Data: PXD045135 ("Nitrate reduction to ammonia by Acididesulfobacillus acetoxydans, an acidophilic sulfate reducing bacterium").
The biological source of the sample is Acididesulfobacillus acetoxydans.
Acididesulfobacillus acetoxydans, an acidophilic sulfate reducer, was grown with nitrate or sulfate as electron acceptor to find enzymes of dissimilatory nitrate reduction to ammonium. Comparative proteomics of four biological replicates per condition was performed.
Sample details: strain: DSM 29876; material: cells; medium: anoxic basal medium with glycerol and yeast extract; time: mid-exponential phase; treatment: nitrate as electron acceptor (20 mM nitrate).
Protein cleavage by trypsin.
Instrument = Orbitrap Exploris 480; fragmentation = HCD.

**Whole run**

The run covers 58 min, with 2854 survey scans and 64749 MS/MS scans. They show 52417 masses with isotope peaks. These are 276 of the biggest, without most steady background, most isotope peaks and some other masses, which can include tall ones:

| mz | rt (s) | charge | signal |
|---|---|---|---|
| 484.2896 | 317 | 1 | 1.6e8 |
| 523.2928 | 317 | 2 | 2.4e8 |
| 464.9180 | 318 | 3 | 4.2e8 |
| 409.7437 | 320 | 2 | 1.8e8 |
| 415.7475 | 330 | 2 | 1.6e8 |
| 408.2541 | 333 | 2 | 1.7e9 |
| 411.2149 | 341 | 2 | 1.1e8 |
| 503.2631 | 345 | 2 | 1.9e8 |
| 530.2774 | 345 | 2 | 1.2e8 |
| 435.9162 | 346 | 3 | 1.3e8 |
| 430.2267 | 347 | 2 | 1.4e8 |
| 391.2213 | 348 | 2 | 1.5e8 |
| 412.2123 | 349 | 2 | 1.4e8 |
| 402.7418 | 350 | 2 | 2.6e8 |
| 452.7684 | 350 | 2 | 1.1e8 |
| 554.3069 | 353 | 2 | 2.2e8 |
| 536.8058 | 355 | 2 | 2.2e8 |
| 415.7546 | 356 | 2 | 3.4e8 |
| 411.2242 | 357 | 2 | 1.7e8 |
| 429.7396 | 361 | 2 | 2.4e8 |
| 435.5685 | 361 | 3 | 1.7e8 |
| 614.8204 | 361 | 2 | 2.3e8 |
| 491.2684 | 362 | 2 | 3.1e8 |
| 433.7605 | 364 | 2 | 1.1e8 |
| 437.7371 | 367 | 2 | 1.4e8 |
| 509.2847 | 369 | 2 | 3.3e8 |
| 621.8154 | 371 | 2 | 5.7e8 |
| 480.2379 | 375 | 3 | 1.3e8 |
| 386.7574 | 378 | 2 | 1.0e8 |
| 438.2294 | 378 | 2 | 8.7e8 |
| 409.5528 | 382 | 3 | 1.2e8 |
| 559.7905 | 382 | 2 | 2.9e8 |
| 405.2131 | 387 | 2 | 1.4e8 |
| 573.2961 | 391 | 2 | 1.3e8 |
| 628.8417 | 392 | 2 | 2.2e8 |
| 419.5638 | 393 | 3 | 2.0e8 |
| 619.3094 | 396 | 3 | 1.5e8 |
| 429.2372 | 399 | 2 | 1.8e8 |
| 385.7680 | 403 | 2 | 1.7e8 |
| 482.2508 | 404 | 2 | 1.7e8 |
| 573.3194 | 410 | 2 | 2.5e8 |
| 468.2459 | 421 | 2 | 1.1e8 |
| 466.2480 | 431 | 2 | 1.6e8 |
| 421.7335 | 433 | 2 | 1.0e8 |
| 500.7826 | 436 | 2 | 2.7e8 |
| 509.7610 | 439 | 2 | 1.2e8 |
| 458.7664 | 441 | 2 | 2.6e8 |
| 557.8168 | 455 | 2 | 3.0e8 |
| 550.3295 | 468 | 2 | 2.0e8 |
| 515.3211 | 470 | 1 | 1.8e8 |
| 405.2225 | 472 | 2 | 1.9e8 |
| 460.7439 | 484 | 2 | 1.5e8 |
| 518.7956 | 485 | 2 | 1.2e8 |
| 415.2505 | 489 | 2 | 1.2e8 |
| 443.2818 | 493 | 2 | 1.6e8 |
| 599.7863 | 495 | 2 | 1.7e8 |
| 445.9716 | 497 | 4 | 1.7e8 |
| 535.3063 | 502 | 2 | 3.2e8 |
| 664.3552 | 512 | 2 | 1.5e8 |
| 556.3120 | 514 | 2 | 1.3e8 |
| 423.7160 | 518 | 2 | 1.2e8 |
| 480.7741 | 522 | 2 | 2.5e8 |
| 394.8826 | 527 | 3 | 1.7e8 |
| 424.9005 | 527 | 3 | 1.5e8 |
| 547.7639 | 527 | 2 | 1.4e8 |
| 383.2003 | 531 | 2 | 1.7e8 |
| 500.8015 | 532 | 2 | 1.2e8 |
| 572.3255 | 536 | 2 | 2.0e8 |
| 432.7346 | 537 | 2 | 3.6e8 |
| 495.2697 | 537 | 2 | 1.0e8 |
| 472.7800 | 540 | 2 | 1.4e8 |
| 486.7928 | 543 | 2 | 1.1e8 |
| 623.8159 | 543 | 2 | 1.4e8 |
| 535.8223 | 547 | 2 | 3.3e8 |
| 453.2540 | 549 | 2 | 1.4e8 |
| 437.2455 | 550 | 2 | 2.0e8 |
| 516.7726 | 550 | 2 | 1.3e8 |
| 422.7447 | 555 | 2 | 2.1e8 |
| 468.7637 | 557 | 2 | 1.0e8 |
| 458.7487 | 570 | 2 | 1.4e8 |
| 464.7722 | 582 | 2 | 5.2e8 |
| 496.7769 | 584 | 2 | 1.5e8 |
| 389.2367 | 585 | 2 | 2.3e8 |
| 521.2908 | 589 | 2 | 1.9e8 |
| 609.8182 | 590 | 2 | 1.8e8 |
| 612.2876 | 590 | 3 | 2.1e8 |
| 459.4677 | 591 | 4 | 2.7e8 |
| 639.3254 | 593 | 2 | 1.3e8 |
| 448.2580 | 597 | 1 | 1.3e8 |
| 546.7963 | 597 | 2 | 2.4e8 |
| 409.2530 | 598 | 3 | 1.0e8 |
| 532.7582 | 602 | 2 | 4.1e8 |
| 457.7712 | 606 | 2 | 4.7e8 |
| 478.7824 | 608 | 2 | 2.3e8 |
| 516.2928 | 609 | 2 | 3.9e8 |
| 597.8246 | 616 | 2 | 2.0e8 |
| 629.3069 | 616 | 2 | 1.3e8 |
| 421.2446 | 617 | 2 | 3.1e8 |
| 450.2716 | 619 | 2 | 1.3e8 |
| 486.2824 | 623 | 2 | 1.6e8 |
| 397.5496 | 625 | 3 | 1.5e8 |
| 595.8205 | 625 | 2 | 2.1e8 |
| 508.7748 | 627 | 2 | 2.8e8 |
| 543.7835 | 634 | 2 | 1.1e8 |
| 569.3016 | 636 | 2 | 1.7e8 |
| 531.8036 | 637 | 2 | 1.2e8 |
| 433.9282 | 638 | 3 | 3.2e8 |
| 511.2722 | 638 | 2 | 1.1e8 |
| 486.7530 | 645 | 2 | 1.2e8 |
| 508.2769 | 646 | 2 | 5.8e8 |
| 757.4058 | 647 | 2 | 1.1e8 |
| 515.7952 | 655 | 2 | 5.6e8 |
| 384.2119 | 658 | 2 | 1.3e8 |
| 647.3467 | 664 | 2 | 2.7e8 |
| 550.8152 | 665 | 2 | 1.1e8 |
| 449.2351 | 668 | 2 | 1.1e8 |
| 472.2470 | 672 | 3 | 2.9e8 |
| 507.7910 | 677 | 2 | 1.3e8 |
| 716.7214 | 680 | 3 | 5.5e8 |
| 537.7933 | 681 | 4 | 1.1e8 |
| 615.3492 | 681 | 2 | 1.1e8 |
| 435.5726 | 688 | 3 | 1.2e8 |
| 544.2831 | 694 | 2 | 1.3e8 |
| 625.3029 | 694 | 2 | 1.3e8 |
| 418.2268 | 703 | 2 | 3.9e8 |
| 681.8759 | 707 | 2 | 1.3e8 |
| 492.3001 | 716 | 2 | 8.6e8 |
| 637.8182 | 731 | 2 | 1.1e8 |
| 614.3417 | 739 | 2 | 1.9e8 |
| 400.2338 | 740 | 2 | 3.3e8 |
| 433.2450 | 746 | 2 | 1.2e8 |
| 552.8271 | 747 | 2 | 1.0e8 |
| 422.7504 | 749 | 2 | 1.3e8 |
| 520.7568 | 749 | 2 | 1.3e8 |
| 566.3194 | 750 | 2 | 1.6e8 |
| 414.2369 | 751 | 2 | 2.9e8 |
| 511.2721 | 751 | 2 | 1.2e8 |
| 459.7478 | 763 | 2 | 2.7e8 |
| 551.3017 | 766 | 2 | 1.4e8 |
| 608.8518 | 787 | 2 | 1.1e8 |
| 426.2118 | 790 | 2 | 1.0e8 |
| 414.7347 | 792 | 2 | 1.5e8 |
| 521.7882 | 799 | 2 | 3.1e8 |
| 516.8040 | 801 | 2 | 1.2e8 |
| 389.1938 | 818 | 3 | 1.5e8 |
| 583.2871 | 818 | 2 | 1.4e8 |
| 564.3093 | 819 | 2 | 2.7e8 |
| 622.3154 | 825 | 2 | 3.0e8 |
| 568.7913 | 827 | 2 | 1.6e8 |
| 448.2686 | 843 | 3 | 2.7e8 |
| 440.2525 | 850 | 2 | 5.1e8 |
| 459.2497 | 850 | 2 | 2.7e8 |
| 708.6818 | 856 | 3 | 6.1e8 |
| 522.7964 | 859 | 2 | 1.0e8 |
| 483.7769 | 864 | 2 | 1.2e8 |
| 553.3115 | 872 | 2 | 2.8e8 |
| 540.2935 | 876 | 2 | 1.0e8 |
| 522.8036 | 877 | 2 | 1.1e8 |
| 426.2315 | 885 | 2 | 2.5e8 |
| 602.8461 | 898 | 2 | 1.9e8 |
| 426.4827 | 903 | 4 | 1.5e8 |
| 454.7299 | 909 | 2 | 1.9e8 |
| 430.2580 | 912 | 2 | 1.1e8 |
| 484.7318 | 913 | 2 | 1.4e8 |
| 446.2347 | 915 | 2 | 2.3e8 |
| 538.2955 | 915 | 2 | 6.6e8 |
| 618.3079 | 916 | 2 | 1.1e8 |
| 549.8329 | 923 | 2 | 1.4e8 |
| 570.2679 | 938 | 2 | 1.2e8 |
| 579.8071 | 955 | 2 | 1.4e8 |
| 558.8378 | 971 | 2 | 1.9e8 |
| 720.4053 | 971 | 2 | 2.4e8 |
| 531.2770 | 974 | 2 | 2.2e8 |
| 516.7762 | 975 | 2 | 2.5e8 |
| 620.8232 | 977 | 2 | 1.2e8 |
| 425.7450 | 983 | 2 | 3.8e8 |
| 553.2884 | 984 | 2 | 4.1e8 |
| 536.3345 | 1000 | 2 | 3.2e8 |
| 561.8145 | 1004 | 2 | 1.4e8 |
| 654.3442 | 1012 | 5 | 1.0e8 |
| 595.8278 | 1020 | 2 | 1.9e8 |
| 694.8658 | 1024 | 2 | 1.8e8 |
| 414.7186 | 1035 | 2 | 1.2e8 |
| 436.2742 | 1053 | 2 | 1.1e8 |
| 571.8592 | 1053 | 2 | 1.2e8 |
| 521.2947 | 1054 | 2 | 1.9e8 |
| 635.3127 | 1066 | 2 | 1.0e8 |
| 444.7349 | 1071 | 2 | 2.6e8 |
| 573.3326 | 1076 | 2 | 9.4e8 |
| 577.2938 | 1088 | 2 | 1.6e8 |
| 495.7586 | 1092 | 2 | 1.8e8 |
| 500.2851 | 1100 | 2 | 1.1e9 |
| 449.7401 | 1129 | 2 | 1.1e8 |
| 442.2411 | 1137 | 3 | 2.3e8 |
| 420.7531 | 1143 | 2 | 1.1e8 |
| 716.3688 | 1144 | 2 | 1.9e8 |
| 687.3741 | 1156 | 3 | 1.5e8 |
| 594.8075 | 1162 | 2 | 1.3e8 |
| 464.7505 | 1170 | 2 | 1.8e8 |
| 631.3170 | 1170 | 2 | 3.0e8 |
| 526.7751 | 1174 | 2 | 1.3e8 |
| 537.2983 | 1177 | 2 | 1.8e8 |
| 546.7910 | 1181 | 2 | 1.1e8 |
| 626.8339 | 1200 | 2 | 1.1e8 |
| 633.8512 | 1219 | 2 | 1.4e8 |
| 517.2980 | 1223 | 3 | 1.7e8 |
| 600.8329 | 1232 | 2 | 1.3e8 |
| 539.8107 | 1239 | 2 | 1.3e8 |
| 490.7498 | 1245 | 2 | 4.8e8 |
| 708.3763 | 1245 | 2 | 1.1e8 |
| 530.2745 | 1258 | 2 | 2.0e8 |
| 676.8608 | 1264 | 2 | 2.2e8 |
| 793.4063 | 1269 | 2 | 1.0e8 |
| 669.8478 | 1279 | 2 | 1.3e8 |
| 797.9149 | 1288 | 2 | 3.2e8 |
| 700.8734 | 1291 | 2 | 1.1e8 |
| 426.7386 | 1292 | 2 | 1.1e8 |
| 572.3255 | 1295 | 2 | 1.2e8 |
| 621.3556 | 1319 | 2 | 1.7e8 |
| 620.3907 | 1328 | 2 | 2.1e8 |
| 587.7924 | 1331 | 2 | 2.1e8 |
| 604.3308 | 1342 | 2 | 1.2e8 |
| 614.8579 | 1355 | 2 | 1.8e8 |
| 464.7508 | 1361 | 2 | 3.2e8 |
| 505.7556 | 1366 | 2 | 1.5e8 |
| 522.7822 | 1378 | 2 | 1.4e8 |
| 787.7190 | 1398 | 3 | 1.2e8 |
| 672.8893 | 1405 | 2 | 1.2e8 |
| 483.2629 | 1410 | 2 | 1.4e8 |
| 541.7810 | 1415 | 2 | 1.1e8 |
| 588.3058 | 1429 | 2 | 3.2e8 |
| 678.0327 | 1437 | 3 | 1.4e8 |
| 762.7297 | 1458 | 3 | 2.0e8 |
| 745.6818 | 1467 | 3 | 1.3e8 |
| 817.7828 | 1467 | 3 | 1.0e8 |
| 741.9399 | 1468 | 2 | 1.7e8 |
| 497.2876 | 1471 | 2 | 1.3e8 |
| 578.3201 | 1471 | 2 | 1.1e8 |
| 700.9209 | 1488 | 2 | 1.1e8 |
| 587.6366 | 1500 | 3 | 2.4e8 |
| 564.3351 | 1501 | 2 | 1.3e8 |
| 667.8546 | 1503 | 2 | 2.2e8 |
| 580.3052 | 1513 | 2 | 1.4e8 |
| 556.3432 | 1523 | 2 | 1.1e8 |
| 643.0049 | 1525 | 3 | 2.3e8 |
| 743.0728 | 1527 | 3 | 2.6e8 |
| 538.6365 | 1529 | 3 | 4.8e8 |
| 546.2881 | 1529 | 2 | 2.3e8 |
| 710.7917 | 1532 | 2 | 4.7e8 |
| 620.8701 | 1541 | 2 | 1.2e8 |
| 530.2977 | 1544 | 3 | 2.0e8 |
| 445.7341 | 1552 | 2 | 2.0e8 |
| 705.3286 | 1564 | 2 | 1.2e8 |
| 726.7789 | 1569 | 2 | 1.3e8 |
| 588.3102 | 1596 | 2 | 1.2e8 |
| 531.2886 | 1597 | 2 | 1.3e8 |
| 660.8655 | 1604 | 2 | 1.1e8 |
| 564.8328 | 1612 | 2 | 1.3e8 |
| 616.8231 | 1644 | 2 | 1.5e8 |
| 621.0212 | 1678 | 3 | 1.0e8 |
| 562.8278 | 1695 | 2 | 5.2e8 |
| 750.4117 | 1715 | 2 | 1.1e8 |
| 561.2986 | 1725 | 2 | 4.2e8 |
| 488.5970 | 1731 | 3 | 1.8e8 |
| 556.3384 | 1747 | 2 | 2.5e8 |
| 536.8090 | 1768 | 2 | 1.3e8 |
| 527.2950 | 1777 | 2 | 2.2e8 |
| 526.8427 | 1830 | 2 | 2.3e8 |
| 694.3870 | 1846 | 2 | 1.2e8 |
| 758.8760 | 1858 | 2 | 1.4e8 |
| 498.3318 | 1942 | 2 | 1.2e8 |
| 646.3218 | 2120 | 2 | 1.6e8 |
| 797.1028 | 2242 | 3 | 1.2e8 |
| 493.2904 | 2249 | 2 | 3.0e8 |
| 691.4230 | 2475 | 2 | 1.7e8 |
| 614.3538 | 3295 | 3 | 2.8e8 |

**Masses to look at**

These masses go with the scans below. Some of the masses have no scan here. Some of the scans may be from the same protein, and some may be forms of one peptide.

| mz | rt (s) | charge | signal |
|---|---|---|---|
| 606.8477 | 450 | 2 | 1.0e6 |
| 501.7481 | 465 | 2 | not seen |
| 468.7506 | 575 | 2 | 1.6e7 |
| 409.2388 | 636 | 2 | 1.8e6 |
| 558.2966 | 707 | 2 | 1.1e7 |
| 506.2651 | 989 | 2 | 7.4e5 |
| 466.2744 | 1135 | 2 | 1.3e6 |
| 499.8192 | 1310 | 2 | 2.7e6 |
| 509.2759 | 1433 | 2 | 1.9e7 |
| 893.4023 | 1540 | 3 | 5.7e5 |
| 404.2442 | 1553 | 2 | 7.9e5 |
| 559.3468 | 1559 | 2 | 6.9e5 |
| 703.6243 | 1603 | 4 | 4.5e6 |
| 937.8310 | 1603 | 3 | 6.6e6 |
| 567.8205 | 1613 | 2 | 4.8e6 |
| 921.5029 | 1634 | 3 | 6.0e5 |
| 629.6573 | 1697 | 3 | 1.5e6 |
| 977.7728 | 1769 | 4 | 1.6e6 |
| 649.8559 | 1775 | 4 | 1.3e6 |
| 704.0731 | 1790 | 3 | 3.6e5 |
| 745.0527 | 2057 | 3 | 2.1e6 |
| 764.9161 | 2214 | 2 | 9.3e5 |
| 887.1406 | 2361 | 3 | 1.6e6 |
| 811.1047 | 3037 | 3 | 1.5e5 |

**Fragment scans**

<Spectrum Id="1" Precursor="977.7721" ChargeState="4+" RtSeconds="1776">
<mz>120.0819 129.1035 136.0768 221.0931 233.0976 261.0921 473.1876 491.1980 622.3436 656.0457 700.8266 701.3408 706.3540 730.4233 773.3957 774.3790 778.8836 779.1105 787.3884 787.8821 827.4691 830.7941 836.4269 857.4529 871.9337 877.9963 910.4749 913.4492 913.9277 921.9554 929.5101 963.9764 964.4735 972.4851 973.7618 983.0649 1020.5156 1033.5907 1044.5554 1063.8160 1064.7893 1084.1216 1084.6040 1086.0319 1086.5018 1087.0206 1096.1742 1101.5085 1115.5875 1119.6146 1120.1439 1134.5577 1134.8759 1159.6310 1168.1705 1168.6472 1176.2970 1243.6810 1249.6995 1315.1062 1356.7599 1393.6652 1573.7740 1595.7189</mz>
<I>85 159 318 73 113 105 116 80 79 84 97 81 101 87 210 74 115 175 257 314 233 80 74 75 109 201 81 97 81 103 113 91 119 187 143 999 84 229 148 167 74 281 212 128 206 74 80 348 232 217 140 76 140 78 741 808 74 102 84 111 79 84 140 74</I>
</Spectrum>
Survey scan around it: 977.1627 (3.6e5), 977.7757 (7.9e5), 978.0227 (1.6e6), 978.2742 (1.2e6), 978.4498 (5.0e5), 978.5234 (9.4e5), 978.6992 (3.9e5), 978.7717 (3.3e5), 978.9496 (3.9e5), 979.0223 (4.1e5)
Annotated peaks:
ion	m/z
y_6	730.4233
y_8	929.5101
y_9	1044.5554
y_10	1115.5875
y_11	1243.6810
y_11++	622.3436
y_12	1356.7599
y_15++	827.4691
y_16++	877.9963
y_18++	983.0649
y_19++	1033.5907
y_20++	1084.1216
y_21++	1119.6146
y_22++	1168.1705
y_22+++	779.1105
y_23++	1249.6995
b_2	221.0931
b_8	910.4749
b_13	1573.7740
b_13++	787.3884
b_16++	921.9554
b_17++	972.4851
y_22-NH3++	1159.6310
b_12-NH3	1393.6652
b_13-NH3++	778.8836
b_16-NH3++	913.4492
b_17-NH3++	963.9764
immonium Y	136.0768
b_17-NH3++ isotope	964.4735
Peptide: YGYGLDKIKEENYPATTPITPTVLKADQATLNNIR
Confidence: 90%

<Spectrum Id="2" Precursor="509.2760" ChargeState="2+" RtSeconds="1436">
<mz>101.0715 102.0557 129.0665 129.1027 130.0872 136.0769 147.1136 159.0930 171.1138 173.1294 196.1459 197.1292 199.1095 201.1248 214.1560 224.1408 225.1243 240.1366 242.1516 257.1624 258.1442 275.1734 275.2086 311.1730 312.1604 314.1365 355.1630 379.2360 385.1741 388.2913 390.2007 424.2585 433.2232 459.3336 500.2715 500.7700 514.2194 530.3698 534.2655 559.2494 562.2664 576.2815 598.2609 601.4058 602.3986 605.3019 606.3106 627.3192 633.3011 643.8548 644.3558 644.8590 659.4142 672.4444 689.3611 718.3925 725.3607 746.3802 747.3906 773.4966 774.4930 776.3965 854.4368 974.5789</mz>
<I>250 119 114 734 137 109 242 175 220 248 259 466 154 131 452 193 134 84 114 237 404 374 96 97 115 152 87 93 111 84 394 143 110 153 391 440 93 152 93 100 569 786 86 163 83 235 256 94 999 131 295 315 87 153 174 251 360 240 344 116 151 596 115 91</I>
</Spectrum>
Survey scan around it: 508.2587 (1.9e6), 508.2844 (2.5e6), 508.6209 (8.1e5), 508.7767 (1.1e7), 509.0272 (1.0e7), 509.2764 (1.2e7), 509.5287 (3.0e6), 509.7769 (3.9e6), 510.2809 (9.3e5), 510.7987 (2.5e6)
Annotated peaks:
ion	m/z
y_1	147.1136
y_2	275.1734
y_3	390.2007
y_4	576.2815
y_5	689.3611
y_6	776.3965
b_2	242.1516
y_1-H2O	129.1027
y_1-NH3	130.0872
y_2-H2O	257.1624
y_2-NH3	258.1442
y_4-NH3	559.2494
b_2-H2O	224.1408
b_2-NH3	225.1243
b_3-H2O	311.1730
b_3-NH3	312.1604
b_4-H2O	424.2585
b_6-H2O	725.3607
a_1	101.0715
a_2	214.1560
p-H2O++	500.2715
immonium W	159.0930
p-H2O++ isotope	500.7700
Peptide: QLSLWDQK
Confidence: 99%
Further peaks fit a co-eluting peptide: RFEEALPTDAETAAAALKK (4+, m/z 508.78): y_2 275.2086, y_3 388.2913, b_3 433.2232, y_4 459.3336, y_5 530.3698, b_4 562.2664, y_6 601.4058, b_5 633.3011, y_7 672.4444, y_8 773.4966

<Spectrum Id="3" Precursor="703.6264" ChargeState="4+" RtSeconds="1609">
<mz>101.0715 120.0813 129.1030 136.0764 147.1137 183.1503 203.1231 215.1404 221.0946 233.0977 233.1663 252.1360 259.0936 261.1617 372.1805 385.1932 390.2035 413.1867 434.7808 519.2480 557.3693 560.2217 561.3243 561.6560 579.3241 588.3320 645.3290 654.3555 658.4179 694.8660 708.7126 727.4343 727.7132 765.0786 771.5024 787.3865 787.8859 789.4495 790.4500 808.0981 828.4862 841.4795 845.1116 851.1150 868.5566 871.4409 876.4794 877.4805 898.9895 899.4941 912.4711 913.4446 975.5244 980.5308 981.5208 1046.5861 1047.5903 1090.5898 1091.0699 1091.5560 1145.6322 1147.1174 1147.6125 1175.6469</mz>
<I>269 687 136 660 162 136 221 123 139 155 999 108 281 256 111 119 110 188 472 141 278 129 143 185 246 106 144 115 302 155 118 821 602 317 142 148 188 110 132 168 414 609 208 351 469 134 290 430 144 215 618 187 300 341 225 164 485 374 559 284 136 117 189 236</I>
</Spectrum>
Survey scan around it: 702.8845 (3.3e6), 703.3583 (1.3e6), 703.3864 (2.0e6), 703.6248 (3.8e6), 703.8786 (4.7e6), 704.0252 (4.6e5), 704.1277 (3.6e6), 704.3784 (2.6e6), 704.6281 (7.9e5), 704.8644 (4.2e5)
Against scan 1, this peptide measures about 1096.58 Da lighter. The peaks in common include scan 1's b_2 and b_13++. Moved by the same mass, divided by the ion's charge: that scan's y_18++ to 434.7808 (y_8++ here).
Annotated peaks:
ion	m/z
y_1	147.1137
y_5	557.3693
y_6	658.4179
y_7	771.5024
y_8	868.5566
y_8++	434.7808
b_2	221.0946
b_13++	787.3865
y_1-H2O	129.1030
b_16-NH3++	913.4446
immonium Y	136.0764
b_13++ isotope	787.8859
Peptide: YGYGLDKIKEENYPATTPITPTVLK
Confidence: 90%

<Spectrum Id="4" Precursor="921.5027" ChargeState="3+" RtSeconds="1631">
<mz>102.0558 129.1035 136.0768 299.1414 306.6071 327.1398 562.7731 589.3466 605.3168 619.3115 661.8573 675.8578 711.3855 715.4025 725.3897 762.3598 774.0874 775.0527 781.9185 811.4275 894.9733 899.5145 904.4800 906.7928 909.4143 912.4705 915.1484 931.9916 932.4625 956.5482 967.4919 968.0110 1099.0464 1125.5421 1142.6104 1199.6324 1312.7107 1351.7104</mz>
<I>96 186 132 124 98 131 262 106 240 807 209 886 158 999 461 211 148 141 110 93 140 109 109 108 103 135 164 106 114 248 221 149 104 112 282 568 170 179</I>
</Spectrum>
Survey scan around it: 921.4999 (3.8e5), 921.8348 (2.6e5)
Annotated peaks:
ion	m/z
y_7	715.4025
y_9	899.5145
y_10	956.5482
y_12	1142.6104
y_13	1199.6324
y_14	1312.7107
b_2	327.1398
b_6	762.3598
b_9++	562.7731
b_10++	619.3115
b_11++	675.8578
b_12++	725.3897
b_13++	781.9185
b_17++	931.9916
b_18++	967.4919
y_1-H2O	129.1035
b_16-NH3++	894.9733
a_2	299.1414
p-H2O+++	915.1484
internal-PQHLL	589.3466
immonium E	102.0558
immonium Y	136.0768
Peptide: YYAQVHPQHLLVIGGEGAIPSAELAK picked at isotope +1
Confidence: 90%

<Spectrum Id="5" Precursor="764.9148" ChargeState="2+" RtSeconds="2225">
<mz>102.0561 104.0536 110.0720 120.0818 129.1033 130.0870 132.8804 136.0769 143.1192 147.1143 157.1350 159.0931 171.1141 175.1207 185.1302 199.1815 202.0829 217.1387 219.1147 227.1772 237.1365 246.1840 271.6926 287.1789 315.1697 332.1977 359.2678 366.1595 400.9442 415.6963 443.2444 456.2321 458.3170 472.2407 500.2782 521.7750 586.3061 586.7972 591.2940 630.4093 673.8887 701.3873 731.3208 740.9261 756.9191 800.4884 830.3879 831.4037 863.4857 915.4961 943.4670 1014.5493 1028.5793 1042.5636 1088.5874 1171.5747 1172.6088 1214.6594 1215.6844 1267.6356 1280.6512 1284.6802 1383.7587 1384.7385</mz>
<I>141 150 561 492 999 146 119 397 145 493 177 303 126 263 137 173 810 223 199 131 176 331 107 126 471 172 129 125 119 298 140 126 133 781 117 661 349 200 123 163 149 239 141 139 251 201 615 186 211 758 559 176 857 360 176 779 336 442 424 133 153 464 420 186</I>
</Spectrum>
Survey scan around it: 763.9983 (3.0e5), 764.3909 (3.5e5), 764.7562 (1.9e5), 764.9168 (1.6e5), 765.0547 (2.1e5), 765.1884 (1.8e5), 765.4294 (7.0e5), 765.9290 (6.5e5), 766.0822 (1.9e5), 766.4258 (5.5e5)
Annotated peaks:
ion	m/z
y_1	175.1207
y_4	458.3170
y_6	701.3873
y_8	915.4961
y_9	1028.5793
y_10	1214.6594
b_2	202.0829
b_3	315.1697
a_3	287.1789
immonium E	102.0561
immonium W	159.0931
Peptide: SNLWLDVNEIAVR
Confidence: 99%
Further peaks fit a co-eluting peptide: RGDAAEMVLVELVK (2+, m/z 765.43): y_1 147.1143, y_2 246.1840, y_3 359.2678, b_7 731.3208, b_8 830.3879, b_9 943.4670

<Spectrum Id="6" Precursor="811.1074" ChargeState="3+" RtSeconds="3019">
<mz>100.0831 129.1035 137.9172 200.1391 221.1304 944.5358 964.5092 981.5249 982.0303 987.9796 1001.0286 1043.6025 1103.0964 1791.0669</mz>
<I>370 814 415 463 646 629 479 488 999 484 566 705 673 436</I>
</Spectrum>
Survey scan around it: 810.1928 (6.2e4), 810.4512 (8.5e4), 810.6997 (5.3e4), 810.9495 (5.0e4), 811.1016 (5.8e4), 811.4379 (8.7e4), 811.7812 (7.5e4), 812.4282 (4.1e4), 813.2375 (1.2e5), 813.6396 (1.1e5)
Annotated peaks: none made
Peptide: unassigned

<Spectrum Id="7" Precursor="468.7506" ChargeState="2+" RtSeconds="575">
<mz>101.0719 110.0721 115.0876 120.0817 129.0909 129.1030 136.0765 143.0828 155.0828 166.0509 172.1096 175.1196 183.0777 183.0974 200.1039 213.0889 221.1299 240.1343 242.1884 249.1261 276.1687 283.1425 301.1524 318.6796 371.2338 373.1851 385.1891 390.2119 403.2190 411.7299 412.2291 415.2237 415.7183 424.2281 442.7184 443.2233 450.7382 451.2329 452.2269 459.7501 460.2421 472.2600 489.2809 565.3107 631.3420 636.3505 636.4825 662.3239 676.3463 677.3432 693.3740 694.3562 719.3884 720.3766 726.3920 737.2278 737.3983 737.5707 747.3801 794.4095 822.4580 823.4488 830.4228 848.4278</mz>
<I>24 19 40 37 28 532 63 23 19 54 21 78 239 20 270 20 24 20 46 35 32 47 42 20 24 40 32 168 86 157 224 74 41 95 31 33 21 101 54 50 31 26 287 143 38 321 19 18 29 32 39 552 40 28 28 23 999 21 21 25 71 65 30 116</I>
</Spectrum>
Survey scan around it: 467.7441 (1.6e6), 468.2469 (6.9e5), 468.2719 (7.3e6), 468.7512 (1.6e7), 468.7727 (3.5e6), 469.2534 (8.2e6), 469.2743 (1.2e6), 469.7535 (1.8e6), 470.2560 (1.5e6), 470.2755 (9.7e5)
Annotated peaks:
ion	m/z
y_1	175.1196
y_2	276.1687
y_3	390.2119
y_4	489.2809
y_5	636.3505
y_5++	318.6796
y_6	737.3983
b_2	200.1039
b_3	301.1524
y_3-NH3	373.1851
y_6-H2O	719.3884
y_6-NH3	720.3766
y_7-NH3	848.4278
y_7-H2O++	424.2281
b_2-NH3	183.0777
b_3-H2O	283.1425
a_2	172.1096
p-H2O++	459.7501
p-NH3++	460.2421
internal-TF-CO	221.1299
internal-TF	249.1261
immonium Q	101.0719
immonium F	120.0817
Peptide: AQTFVNTR
Confidence: 99%

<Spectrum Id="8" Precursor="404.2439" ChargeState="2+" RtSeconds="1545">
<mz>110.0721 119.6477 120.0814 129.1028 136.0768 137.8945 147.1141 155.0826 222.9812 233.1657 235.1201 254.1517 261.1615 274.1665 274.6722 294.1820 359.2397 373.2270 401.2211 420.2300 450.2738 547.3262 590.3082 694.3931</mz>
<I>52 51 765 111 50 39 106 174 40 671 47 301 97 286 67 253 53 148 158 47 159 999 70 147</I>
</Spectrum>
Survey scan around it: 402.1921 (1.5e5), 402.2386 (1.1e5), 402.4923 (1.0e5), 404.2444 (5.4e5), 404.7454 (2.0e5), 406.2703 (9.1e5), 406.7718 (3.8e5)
Annotated peaks:
ion	m/z
y_1	147.1141
y_2	294.1820
y_4	450.2738
y_5	547.3262
y_5++	274.1665
y_6	694.3931
b_2	261.1615
y_1-H2O	129.1028
a_2	233.1657
internal-PG	155.0826
internal-PGV	254.1517
internal-FPGV	401.2211
immonium F	120.0814
Peptide: IFPGVFK
Confidence: 99%

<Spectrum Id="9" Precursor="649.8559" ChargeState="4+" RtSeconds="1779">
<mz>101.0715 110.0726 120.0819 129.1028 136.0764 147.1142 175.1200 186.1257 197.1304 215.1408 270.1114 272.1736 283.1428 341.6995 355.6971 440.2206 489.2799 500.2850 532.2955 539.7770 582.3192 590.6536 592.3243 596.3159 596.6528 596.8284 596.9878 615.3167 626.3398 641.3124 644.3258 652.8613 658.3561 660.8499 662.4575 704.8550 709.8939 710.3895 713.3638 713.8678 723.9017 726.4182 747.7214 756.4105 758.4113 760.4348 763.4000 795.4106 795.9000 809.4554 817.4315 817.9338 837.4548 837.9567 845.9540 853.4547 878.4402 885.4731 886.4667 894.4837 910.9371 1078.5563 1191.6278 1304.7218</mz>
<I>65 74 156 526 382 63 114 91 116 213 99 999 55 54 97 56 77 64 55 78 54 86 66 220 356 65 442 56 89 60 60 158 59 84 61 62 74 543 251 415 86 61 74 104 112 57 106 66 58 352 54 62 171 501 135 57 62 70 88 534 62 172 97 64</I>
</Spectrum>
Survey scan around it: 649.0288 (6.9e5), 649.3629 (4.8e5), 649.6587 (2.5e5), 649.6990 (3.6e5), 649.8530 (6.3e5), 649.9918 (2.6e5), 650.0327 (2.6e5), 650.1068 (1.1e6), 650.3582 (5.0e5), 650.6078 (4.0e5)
Annotated peaks:
ion	m/z
y_1	175.1200
y_4	489.2799
y_5	626.3398
y_6	763.4000
y_7	878.4402
y_10	1191.6278
y_10++	596.3159
y_11	1304.7218
y_11++	652.8613
y_14++	817.4315
y_15++	845.9540
y_16++	894.4837
y_16+++	596.6528
b_6	582.3192
b_7	710.3895
b_7++	355.6971
b_8	809.4554
b_11	1078.5563
b_11++	539.7770
y_16-H2O++	885.4731
a_2	101.0715
internal-PGD	270.1114
immonium H	110.0726
y_16+++ isotope	596.9878
y_14++ isotope	817.9338
Peptide: AGLKPDQVPGDTLLLSLDHHISNR
Confidence: 99%

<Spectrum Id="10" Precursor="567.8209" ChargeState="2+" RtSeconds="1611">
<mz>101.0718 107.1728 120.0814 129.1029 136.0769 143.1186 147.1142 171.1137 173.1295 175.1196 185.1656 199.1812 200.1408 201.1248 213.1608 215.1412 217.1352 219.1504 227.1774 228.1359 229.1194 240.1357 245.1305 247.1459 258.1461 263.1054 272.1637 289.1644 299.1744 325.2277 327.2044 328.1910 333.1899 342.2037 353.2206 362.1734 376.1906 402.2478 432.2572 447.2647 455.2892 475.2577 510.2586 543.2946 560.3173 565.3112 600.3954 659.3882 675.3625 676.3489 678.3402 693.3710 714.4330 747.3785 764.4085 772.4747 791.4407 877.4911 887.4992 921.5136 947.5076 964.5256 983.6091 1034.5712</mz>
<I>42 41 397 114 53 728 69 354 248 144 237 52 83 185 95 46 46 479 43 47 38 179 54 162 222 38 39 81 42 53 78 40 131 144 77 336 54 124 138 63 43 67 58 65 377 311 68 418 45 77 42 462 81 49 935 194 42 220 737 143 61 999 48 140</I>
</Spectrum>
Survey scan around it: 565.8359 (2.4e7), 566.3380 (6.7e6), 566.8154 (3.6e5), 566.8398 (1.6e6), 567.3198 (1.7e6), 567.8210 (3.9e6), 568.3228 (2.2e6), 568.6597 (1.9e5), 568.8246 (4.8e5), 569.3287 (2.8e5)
Annotated peaks:
ion	m/z
y_1	175.1196
y_2	289.1644
y_3	402.2478
y_4	565.3112
y_5	693.3710
y_6	764.4085
y_7	877.4911
y_8	964.5256
b_2	171.1137
b_3	258.1461
y_5-NH3	676.3489
y_6-NH3	747.3785
y_8-NH3	947.5076
b_3-H2O	240.1357
b_4-H2O	353.2206
a_2	143.1186
internal-SL-CO	173.1295
internal-LN-CO	200.1408
internal-SL	201.1248
internal-LN	228.1359
internal-SLA	272.1637
immonium Q	101.0718
immonium Y	136.0769
Peptide: AVSLAQYLNR
Confidence: 99%

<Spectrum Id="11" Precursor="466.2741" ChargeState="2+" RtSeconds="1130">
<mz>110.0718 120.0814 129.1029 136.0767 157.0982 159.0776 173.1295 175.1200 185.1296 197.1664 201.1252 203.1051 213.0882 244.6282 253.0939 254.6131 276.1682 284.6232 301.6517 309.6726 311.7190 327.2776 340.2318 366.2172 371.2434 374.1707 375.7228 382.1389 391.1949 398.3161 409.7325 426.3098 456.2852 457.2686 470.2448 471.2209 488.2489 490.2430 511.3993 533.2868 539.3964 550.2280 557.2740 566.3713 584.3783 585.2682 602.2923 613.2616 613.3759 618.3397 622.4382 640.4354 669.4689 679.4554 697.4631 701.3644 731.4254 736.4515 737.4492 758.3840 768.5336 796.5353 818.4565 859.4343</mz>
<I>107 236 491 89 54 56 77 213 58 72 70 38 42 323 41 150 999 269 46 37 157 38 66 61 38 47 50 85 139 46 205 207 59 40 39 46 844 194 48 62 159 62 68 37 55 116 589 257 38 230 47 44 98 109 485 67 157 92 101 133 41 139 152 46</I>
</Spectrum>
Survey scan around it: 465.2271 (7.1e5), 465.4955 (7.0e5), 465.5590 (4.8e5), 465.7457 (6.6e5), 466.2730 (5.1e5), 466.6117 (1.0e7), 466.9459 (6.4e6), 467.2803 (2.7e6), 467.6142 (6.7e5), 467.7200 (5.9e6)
Annotated peaks:
ion	m/z
y_1	175.1200
y_3	490.2430
y_4	618.3397
y_4++	309.6726
y_5	731.4254
y_5++	366.2172
y_6	818.4565
y_6++	409.7325
b_2	201.1252
a_2	173.1295
p-H2O++	457.2686
Peptide: LSLKWER
Confidence: 98%
Further peaks fit a co-eluting peptide: KILALTGVNPDTR (3+, m/z 466.61): y_2 276.1682, y_3 391.1949, b_4 426.3098, y_4 488.2489, b_5 539.3964, y_5 602.2923, b_7 697.4631, y_6 701.3644, y_7 758.3840, b_8 796.5353, y_8 859.4343

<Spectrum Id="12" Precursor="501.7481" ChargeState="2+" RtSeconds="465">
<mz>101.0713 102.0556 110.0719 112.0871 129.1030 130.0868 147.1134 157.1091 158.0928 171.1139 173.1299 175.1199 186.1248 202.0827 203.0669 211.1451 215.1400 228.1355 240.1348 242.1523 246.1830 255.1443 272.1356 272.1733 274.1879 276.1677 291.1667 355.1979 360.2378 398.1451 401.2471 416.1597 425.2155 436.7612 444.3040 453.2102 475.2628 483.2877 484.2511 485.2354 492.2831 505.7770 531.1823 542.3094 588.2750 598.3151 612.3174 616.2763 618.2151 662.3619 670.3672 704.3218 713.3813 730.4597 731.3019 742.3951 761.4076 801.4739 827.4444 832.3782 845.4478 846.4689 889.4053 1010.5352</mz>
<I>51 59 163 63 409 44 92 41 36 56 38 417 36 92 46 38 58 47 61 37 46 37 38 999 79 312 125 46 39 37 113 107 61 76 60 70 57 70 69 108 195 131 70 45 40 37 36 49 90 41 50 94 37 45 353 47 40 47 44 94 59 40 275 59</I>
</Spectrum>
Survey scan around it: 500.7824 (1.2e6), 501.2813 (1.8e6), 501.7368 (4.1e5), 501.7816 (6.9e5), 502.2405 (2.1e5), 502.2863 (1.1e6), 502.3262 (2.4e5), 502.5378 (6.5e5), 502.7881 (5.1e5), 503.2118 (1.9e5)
Annotated peaks:
ion	m/z
y_1	175.1199
y_2	274.1879
y_6	704.3218
y_8	832.3782
y_9	889.4053
b_2	171.1139
b_3	228.1355
b_6	485.2354
y_1-H2O	157.1091
y_1-NH3	158.0928
immonium E	102.0556
immonium R-NH3	112.0871
Peptide: IGGAGEEDVR
Confidence: 99%

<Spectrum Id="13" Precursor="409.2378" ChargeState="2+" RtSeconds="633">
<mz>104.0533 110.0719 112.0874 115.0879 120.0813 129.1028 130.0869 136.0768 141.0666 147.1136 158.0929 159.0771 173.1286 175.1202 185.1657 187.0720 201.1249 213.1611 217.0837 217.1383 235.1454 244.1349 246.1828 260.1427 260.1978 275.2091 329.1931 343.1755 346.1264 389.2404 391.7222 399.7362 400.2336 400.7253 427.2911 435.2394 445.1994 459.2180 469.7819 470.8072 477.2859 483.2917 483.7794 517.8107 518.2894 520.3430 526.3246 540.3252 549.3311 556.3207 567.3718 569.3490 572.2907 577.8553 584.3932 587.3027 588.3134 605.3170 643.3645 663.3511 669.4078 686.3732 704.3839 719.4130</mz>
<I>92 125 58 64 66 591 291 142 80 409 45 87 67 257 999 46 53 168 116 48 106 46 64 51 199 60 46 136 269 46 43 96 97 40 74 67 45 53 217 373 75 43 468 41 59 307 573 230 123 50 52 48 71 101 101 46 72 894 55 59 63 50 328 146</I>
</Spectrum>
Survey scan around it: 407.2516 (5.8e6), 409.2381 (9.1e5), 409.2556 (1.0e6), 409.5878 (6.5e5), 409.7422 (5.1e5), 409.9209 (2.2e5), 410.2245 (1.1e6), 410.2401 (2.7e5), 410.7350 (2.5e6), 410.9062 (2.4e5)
Annotated peaks:
ion	m/z
y_1	147.1136
y_2	260.1978
y_3	389.2404
y_4	518.2894
y_5	605.3170
y_6	704.3839
b_2	213.1611
y_1-H2O	129.1028
y_1-NH3	130.0869
y_5-H2O	587.3027
y_6-H2O	686.3732
a_2	185.1657
p-H2O++	400.2336
p-NH3++	400.7253
internal-SEE	346.1264
Peptide: LVSEELK
Confidence: 99%

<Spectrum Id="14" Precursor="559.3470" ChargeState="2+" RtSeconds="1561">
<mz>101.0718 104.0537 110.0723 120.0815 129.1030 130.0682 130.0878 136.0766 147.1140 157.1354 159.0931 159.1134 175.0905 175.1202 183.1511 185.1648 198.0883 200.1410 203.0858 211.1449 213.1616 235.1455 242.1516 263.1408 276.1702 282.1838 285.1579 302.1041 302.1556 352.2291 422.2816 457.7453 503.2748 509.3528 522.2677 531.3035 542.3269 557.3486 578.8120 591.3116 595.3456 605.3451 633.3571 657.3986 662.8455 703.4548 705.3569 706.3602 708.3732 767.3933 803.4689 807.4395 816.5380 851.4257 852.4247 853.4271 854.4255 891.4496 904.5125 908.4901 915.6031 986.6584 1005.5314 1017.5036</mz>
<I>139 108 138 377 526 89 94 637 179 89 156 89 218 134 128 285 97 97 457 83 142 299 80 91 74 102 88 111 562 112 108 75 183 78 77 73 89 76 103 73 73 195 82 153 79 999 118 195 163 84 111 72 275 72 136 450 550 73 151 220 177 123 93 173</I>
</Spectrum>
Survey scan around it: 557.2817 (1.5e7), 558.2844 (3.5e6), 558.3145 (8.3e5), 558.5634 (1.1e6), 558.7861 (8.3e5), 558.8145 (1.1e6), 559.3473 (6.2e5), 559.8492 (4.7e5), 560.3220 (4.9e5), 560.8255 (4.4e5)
Annotated peaks:
ion	m/z
y_1	147.1140
y_3	422.2816
y_6	703.4548
y_6++	352.2291
y_7	816.5380
y_8	915.6031
y_9	986.6584
b_2	203.0858
b_3	302.1556
y_1-H2O	129.1030
y_1-NH3	130.0878
a_2	175.0905
internal-IPA	282.1838
internal-PAIFK	557.3486
immonium M	104.0537
immonium F	120.0815
Peptide: MAVIPAIFKK
Confidence: 99%

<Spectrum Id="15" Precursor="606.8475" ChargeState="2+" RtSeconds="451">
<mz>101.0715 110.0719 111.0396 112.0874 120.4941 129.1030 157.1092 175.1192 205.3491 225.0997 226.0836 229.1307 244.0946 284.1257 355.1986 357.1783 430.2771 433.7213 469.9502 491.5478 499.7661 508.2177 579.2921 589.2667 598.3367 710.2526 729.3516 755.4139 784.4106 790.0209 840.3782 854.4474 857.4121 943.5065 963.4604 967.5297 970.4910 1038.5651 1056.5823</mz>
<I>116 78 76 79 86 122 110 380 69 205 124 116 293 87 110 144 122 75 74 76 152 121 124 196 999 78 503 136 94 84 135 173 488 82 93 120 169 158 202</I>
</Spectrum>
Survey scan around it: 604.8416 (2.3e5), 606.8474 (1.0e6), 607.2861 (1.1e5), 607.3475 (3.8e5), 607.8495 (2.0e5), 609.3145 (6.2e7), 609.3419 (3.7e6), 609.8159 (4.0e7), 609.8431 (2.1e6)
Annotated peaks:
ion	m/z
y_1	175.1192
y_4	430.2771
y_9	943.5065
y_10	1056.5823
b_8	854.4474
b_9	967.5297
b_10	1038.5651
y_1-H2O	157.1092
y_2-NH3	229.1307
p-NH3++	598.3367
immonium Q	101.0715
immonium R-NH3	112.0874
Peptide: RLAANQEAIAR
Confidence: 99%

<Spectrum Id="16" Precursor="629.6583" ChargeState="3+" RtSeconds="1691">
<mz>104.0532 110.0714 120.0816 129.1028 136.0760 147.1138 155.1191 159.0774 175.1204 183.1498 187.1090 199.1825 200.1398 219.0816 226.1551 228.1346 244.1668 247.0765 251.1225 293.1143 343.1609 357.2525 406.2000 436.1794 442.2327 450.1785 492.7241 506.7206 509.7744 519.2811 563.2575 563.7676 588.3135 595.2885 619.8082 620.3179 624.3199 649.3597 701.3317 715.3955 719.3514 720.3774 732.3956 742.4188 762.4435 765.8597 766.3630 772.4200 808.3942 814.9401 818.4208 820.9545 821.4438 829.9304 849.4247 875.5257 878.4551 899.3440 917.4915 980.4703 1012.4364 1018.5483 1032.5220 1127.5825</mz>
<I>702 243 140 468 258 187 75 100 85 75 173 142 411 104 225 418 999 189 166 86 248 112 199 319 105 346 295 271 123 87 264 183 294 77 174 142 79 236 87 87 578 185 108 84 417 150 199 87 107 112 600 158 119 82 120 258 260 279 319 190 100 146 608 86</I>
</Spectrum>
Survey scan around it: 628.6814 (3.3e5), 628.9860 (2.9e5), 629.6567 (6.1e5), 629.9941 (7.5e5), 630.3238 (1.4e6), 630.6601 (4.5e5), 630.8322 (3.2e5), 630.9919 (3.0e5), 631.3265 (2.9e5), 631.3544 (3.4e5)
Annotated peaks:
ion	m/z
y_1	147.1138
y_2	244.1668
y_3	357.2525
y_5	649.3597
y_6	762.4435
y_7	875.5257
y_14++	820.9545
y_15++	878.4551
b_2	247.0765
b_8	899.3440
b_8++	450.1785
b_9	1012.4364
b_9++	506.7206
b_10++	563.2575
b_11++	619.8082
b_12++	701.3317
b_13++	765.8597
y_1-H2O	129.1028
y_2-H2O	226.1551
a_2	219.0816
internal-GT	159.0774
internal-YE	293.1143
internal-LYE	406.2000
internal-LLYE	519.2811
immonium M	104.0532
immonium H	110.0714
immonium Y	136.0760
b_13++ isotope	766.3630
Peptide: MDGTHYGHLLLYELPK
Confidence: 99%

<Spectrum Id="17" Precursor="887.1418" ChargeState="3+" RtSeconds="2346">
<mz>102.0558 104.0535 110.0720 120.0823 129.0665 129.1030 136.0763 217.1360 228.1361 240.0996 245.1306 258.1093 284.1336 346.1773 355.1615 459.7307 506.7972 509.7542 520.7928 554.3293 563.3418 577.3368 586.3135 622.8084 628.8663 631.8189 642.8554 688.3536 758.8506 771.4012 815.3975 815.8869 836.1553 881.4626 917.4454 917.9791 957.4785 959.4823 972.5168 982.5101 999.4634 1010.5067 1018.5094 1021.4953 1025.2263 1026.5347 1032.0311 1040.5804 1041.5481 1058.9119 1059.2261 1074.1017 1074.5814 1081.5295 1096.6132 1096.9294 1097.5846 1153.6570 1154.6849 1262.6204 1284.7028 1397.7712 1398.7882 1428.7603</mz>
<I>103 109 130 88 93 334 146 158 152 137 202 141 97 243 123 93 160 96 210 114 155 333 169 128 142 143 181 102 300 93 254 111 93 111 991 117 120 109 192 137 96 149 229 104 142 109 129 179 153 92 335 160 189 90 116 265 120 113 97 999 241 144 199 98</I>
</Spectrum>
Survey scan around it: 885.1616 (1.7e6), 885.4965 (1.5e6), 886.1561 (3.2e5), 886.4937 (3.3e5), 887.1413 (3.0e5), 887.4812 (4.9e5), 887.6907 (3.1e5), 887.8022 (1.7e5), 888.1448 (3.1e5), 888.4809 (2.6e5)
Annotated peaks:
ion	m/z
y_9	917.4454
y_10	1018.5094
y_10++	509.7542
y_12	1262.6204
y_12++	631.8189
y_13++	688.3536
b_6	554.3293
b_10	1040.5804
b_10++	520.7928
b_11	1153.6570
b_11++	577.3368
b_12	1284.7028
b_12++	642.8554
b_13	1397.7712
y_12-H2O++	622.8084
p-NH3+++	881.4626
internal-PFT	346.1773
immonium E	102.0558
immonium M	104.0535
immonium F	120.0823
Peptide: LPGASKPEFILMLPFTPASSANNTR
Confidence: 90%

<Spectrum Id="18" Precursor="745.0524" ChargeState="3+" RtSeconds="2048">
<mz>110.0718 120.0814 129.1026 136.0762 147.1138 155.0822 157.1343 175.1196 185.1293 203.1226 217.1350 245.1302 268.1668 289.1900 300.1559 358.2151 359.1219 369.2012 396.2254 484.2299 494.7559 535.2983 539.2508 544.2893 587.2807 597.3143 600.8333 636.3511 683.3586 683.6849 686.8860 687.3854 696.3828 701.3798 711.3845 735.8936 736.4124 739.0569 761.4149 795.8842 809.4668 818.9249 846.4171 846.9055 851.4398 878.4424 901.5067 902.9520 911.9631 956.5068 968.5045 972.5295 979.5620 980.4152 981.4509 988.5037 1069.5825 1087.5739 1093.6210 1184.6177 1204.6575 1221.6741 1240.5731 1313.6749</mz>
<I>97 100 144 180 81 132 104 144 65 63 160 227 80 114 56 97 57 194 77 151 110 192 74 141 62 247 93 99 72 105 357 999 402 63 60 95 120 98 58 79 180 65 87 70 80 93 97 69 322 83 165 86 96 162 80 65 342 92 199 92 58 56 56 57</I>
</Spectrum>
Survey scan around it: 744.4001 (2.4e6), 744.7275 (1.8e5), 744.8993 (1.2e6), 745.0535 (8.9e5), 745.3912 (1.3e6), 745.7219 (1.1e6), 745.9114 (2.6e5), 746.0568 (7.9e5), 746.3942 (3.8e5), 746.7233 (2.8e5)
Annotated peaks:
ion	m/z
y_1	175.1196
y_3	369.2012
y_4	484.2299
y_5	597.3143
y_6	696.3828
y_7	809.4668
y_8	972.5295
y_9	1069.5825
y_9++	535.2983
y_10	1184.6177
y_13++	795.8842
y_14++	846.4171
y_15++	902.9520
b_2	185.1293
a_2	157.1343
internal-PFL	358.2151
internal-DQD	359.1219
immonium H	110.0718
immonium F	120.0814
immonium Y	136.0762
Peptide: LAPFLTYDQDPYIVIDHGR
Confidence: 99%

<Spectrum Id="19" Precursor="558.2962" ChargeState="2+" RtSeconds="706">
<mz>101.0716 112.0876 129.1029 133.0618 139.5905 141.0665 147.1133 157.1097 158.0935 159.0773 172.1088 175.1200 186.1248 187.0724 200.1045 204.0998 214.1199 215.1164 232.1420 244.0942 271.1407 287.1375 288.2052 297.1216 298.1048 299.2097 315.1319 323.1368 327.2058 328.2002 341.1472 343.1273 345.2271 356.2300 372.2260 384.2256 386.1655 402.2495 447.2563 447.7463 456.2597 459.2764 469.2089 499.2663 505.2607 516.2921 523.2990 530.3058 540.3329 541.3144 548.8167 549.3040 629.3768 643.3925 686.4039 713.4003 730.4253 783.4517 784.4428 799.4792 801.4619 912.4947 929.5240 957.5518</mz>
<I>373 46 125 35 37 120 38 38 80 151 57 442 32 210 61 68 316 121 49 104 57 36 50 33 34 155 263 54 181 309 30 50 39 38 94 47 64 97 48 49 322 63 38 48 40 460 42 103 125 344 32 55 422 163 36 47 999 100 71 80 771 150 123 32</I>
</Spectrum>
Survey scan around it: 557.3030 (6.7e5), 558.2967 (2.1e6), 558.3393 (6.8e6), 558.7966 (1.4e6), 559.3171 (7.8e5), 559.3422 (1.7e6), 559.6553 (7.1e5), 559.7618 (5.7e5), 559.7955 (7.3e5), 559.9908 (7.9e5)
Annotated peaks:
ion	m/z
y_1	175.1200
y_2	288.2052
y_3	402.2495
y_4	516.2921
y_5	629.3768
y_6	730.4253
y_7	801.4619
y_8	929.5240
b_2	187.0724
b_3	315.1319
b_4	386.1655
y_1-H2O	157.1097
y_1-NH3	158.0935
y_4-NH3	499.2663
y_6-NH3	713.4003
y_7-H2O	783.4517
y_7-NH3	784.4428
y_8-NH3	912.4947
y_8-H2O++	456.2597
b_3-H2O	297.1216
b_3-NH3	298.1048
b_5-H2O	469.2089
a_2	159.0773
a_3	287.1375
internal-QA-CO	172.1088
internal-QA	200.1045
internal-DQ	244.0942
immonium Q	101.0716
immonium R-NH3	112.0876
Peptide: ADQATLNNIR
Confidence: 99%

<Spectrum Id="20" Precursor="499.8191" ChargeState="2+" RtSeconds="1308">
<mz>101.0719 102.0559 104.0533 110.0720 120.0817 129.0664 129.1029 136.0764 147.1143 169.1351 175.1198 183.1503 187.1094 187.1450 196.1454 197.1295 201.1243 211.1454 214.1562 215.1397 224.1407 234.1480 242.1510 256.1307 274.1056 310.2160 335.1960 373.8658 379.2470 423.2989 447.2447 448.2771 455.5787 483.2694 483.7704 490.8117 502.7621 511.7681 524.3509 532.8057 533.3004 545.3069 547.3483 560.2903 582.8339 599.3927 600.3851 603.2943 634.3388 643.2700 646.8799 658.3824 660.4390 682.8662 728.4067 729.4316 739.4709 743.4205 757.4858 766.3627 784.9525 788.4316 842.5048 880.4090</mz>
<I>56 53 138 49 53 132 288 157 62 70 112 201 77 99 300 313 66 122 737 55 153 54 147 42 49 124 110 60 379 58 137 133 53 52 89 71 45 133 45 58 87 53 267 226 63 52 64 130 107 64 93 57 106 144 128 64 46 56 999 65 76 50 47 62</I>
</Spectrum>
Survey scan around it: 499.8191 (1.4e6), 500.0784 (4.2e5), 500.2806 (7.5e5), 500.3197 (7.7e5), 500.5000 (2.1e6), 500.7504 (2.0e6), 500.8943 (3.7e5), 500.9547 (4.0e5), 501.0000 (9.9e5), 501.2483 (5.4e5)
Annotated peaks:
ion	m/z
y_1	147.1143
y_2	234.1480
y_3	335.1960
y_4	448.2771
y_5	547.3483
y_6	660.4390
y_7	757.4858
y_7++	379.2470
b_2	242.1510
y_1-H2O	129.1029
y_7-H2O	739.4709
b_2-H2O	224.1407
a_1	101.0719
a_2	214.1562
p-H2O++	490.8117
internal-IP-CO	183.1503
internal-LT-CO	187.1450
internal-LT-H2O	197.1295
internal-IP	211.1454
internal-LT	215.1397
internal-PIV	310.2160
internal-IPIV	423.2989
internal-PIVLT	524.3509
Peptide: QIPIVLTSK
Confidence: 99%

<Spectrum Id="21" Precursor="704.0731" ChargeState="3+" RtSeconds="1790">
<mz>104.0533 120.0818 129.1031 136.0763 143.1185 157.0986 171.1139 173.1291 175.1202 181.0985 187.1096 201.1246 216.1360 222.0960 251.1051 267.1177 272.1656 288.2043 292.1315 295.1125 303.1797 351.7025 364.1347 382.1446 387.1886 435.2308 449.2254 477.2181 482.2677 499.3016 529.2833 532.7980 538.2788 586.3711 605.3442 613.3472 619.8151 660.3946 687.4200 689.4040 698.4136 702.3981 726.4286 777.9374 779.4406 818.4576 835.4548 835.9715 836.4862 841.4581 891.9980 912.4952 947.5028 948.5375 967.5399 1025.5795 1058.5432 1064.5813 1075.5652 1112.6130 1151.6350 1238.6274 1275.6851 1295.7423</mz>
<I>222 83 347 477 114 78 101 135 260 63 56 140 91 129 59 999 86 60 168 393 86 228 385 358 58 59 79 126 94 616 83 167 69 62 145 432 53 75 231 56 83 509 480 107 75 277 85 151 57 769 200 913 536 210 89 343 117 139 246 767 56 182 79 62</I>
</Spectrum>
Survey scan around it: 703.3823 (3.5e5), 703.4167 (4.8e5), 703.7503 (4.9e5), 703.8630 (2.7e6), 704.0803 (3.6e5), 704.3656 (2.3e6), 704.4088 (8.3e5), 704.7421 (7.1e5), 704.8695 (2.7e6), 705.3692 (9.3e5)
Annotated peaks:
ion	m/z
y_1	175.1202
y_5	605.3442
y_5++	303.1797
y_6	702.3981
y_6++	351.7025
y_8-H2O	912.4952
immonium Y	136.0763
Peptide: LKAPLLLTESNDIPPAVYR
Confidence: 60%
Further peaks fit a co-eluting peptide: MYSLADLNPVQR (2+, m/z 703.86): b_2 295.1125, b_3 382.1446, y_4 499.3016, y_5 613.3472, y_6 726.4286, y_7 841.4581, y_9 1025.5795, y_10 1112.6130, y_11 1275.6851

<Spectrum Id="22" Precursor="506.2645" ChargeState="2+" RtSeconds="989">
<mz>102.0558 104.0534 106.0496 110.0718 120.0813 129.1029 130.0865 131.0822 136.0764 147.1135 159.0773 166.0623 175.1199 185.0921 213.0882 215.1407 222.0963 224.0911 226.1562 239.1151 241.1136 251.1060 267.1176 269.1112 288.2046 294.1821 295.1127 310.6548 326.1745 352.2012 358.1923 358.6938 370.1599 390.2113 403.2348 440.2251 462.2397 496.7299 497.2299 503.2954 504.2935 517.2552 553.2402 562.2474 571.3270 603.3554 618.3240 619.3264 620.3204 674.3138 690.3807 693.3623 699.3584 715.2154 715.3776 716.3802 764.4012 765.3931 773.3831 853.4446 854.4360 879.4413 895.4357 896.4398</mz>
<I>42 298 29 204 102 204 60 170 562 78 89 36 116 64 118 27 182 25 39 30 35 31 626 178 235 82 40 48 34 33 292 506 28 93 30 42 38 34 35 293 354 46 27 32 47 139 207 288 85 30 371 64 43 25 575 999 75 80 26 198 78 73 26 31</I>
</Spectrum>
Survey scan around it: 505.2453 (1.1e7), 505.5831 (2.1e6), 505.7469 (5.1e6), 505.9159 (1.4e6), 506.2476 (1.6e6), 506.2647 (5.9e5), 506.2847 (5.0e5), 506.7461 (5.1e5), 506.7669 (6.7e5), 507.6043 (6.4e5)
Annotated peaks:
ion	m/z
y_1	175.1199
y_2	288.2046
y_3	403.2348
y_5	603.3554
y_6	690.3807
y_7	853.4446
b_2	159.0773
a_2	131.0822
immonium Y	136.0764
Peptide: SAYSVTDIR
Confidence: 99%
Further peaks fit a co-eluting peptide: MYPDLSQR (2+, m/z 505.25): b_2 295.1127, y_3 390.2113, y_4 503.2954, y_5 618.3240, y_6 715.3776

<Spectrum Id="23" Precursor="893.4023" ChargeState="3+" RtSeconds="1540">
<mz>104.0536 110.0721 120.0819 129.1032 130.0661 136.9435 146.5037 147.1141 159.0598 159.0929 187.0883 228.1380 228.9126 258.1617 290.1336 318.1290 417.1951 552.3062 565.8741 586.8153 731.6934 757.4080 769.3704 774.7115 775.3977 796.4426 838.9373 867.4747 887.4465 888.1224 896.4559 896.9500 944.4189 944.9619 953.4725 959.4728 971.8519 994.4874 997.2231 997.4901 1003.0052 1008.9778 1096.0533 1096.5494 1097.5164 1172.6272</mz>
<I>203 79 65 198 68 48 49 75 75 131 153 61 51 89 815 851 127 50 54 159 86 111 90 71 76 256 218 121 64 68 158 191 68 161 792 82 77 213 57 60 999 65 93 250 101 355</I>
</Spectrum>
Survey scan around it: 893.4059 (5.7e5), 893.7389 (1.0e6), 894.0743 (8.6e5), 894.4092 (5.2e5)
Annotated peaks: none made
Peptide: no peptide assigned

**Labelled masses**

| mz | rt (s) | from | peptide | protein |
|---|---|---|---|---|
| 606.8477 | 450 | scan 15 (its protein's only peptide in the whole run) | RLAANQEAIAR | Phosphoprotein phosphatase (A0A8S0XV07) (rests on one peptide) |
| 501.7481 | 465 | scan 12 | IGGAGEEDVR | Major facilitator super MFS 1 (A0A8S0WGS8) |
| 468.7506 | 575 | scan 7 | AQTFVNTR | UPF0182 protein DEACI_2539 (A0A8S0W8K1) |
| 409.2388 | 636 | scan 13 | LVSEELK | Collagen triple helix repeat protein (A0ABP1XGI7) |
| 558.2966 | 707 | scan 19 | ADQATLNNIR | UPF0182 protein DEACI_2539 (A0A8S0W8K1) |
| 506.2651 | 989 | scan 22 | SAYSVTDIR | Dipeptide epimerase (A0A8S0XYP6) |
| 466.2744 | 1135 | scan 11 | LSLKWER | N-acetylmuramoyl-L-alanine amidase (A0A8S0X612) |
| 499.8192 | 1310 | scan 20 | QIPIVLTSK | N-acetylmuramoyl-L-alanine amidase (A0A8S0X612) |
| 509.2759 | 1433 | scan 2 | QLSLWDQK | UPF0182 protein DEACI_2539 (A0A8S0W8K1) |
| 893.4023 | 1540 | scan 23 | no label | - |
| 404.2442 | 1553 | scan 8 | IFPGVFK | UPF0182 protein DEACI_2539 (A0A8S0W8K1) |
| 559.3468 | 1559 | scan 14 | MAVIPAIFKK | Major facilitator super MFS 1 (A0A8S0WGS8) |
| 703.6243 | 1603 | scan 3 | YGYGLDKIKEENYPATTPITPTVLK | UPF0182 protein DEACI_2539 (A0A8S0W8K1) |
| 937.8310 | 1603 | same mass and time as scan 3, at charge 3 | YGYGLDKIKEENYPATTPITPTVLK | UPF0182 protein DEACI_2539 (A0A8S0W8K1) |
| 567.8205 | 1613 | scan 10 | AVSLAQYLNR | Dipeptide epimerase (A0A8S0XYP6) |
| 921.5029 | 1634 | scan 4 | YYAQVHPQHLLVIGGEGAIPSAELAK picked at isotope +1 | N-acetylmuramoyl-L-alanine amidase (A0A8S0X612) |
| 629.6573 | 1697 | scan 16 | MDGTHYGHLLLYELPK | UPF0182 protein DEACI_2539 (A0A8S0W8K1) |
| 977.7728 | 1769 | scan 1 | YGYGLDKIKEENYPATTPITPTVLKADQATLNNIR | UPF0182 protein DEACI_2539 (A0A8S0W8K1) |
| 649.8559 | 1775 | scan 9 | AGLKPDQVPGDTLLLSLDHHISNR | Alanine-tRNA ligase (A0A8S0XCJ8) |
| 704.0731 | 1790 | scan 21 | LKAPLLLTESNDIPPAVYR (uncertain) | N-acetylmuramoyl-L-alanine amidase (A0A8S0X612), if the peptide is right |
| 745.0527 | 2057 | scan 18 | LAPFLTYDQDPYIVIDHGR | UPF0182 protein DEACI_2539 (A0A8S0W8K1) |
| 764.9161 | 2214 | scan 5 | SNLWLDVNEIAVR | Alanine-tRNA ligase (A0A8S0XCJ8) |
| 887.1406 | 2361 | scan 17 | LPGASKPEFILMLPFTPASSANNTR | UPF0182 protein DEACI_2539 (A0A8S0W8K1) |
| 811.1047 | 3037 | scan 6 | no label | - |

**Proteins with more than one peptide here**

- Scans 1, 2, 3, 7, 8, 16, 17, 18 and 19: 9 peptides of UPF0182 protein DEACI_2539 (DEACI_2539, A0A8S0W8K1). These scans cover residues 330-364, 420-427, 555-573, 634-640, 708-732, 743-758 and 781-788 of its 953 residues.
- Scans 4, 11 and 20: 3 peptides of N-acetylmuramoyl-L-alanine amidase (DEACI_2792, A0A8S0X612). These scans cover residues 136-142, 186-194 and 203-228 of its 754 residues. Scan 21 may belong here too.
- Scans 5 and 9: 2 peptides of Alanine-tRNA ligase (DEACI_0961, A0A8S0XCJ8). These scans cover residues 88-111 and 270-282 of its 321 residues.
- Scans 10 and 22: 2 peptides of Dipeptide epimerase (DEACI_1991, A0A8S0XYP6). These scans cover residues 26-34 and 119-128 of its 361 residues.
- Scans 12 and 14: 2 peptides of Major facilitator super MFS 1 (DEACI_2479, A0A8S0WGS8). These scans cover residues 129-138 and 200-209 of its 463 residues.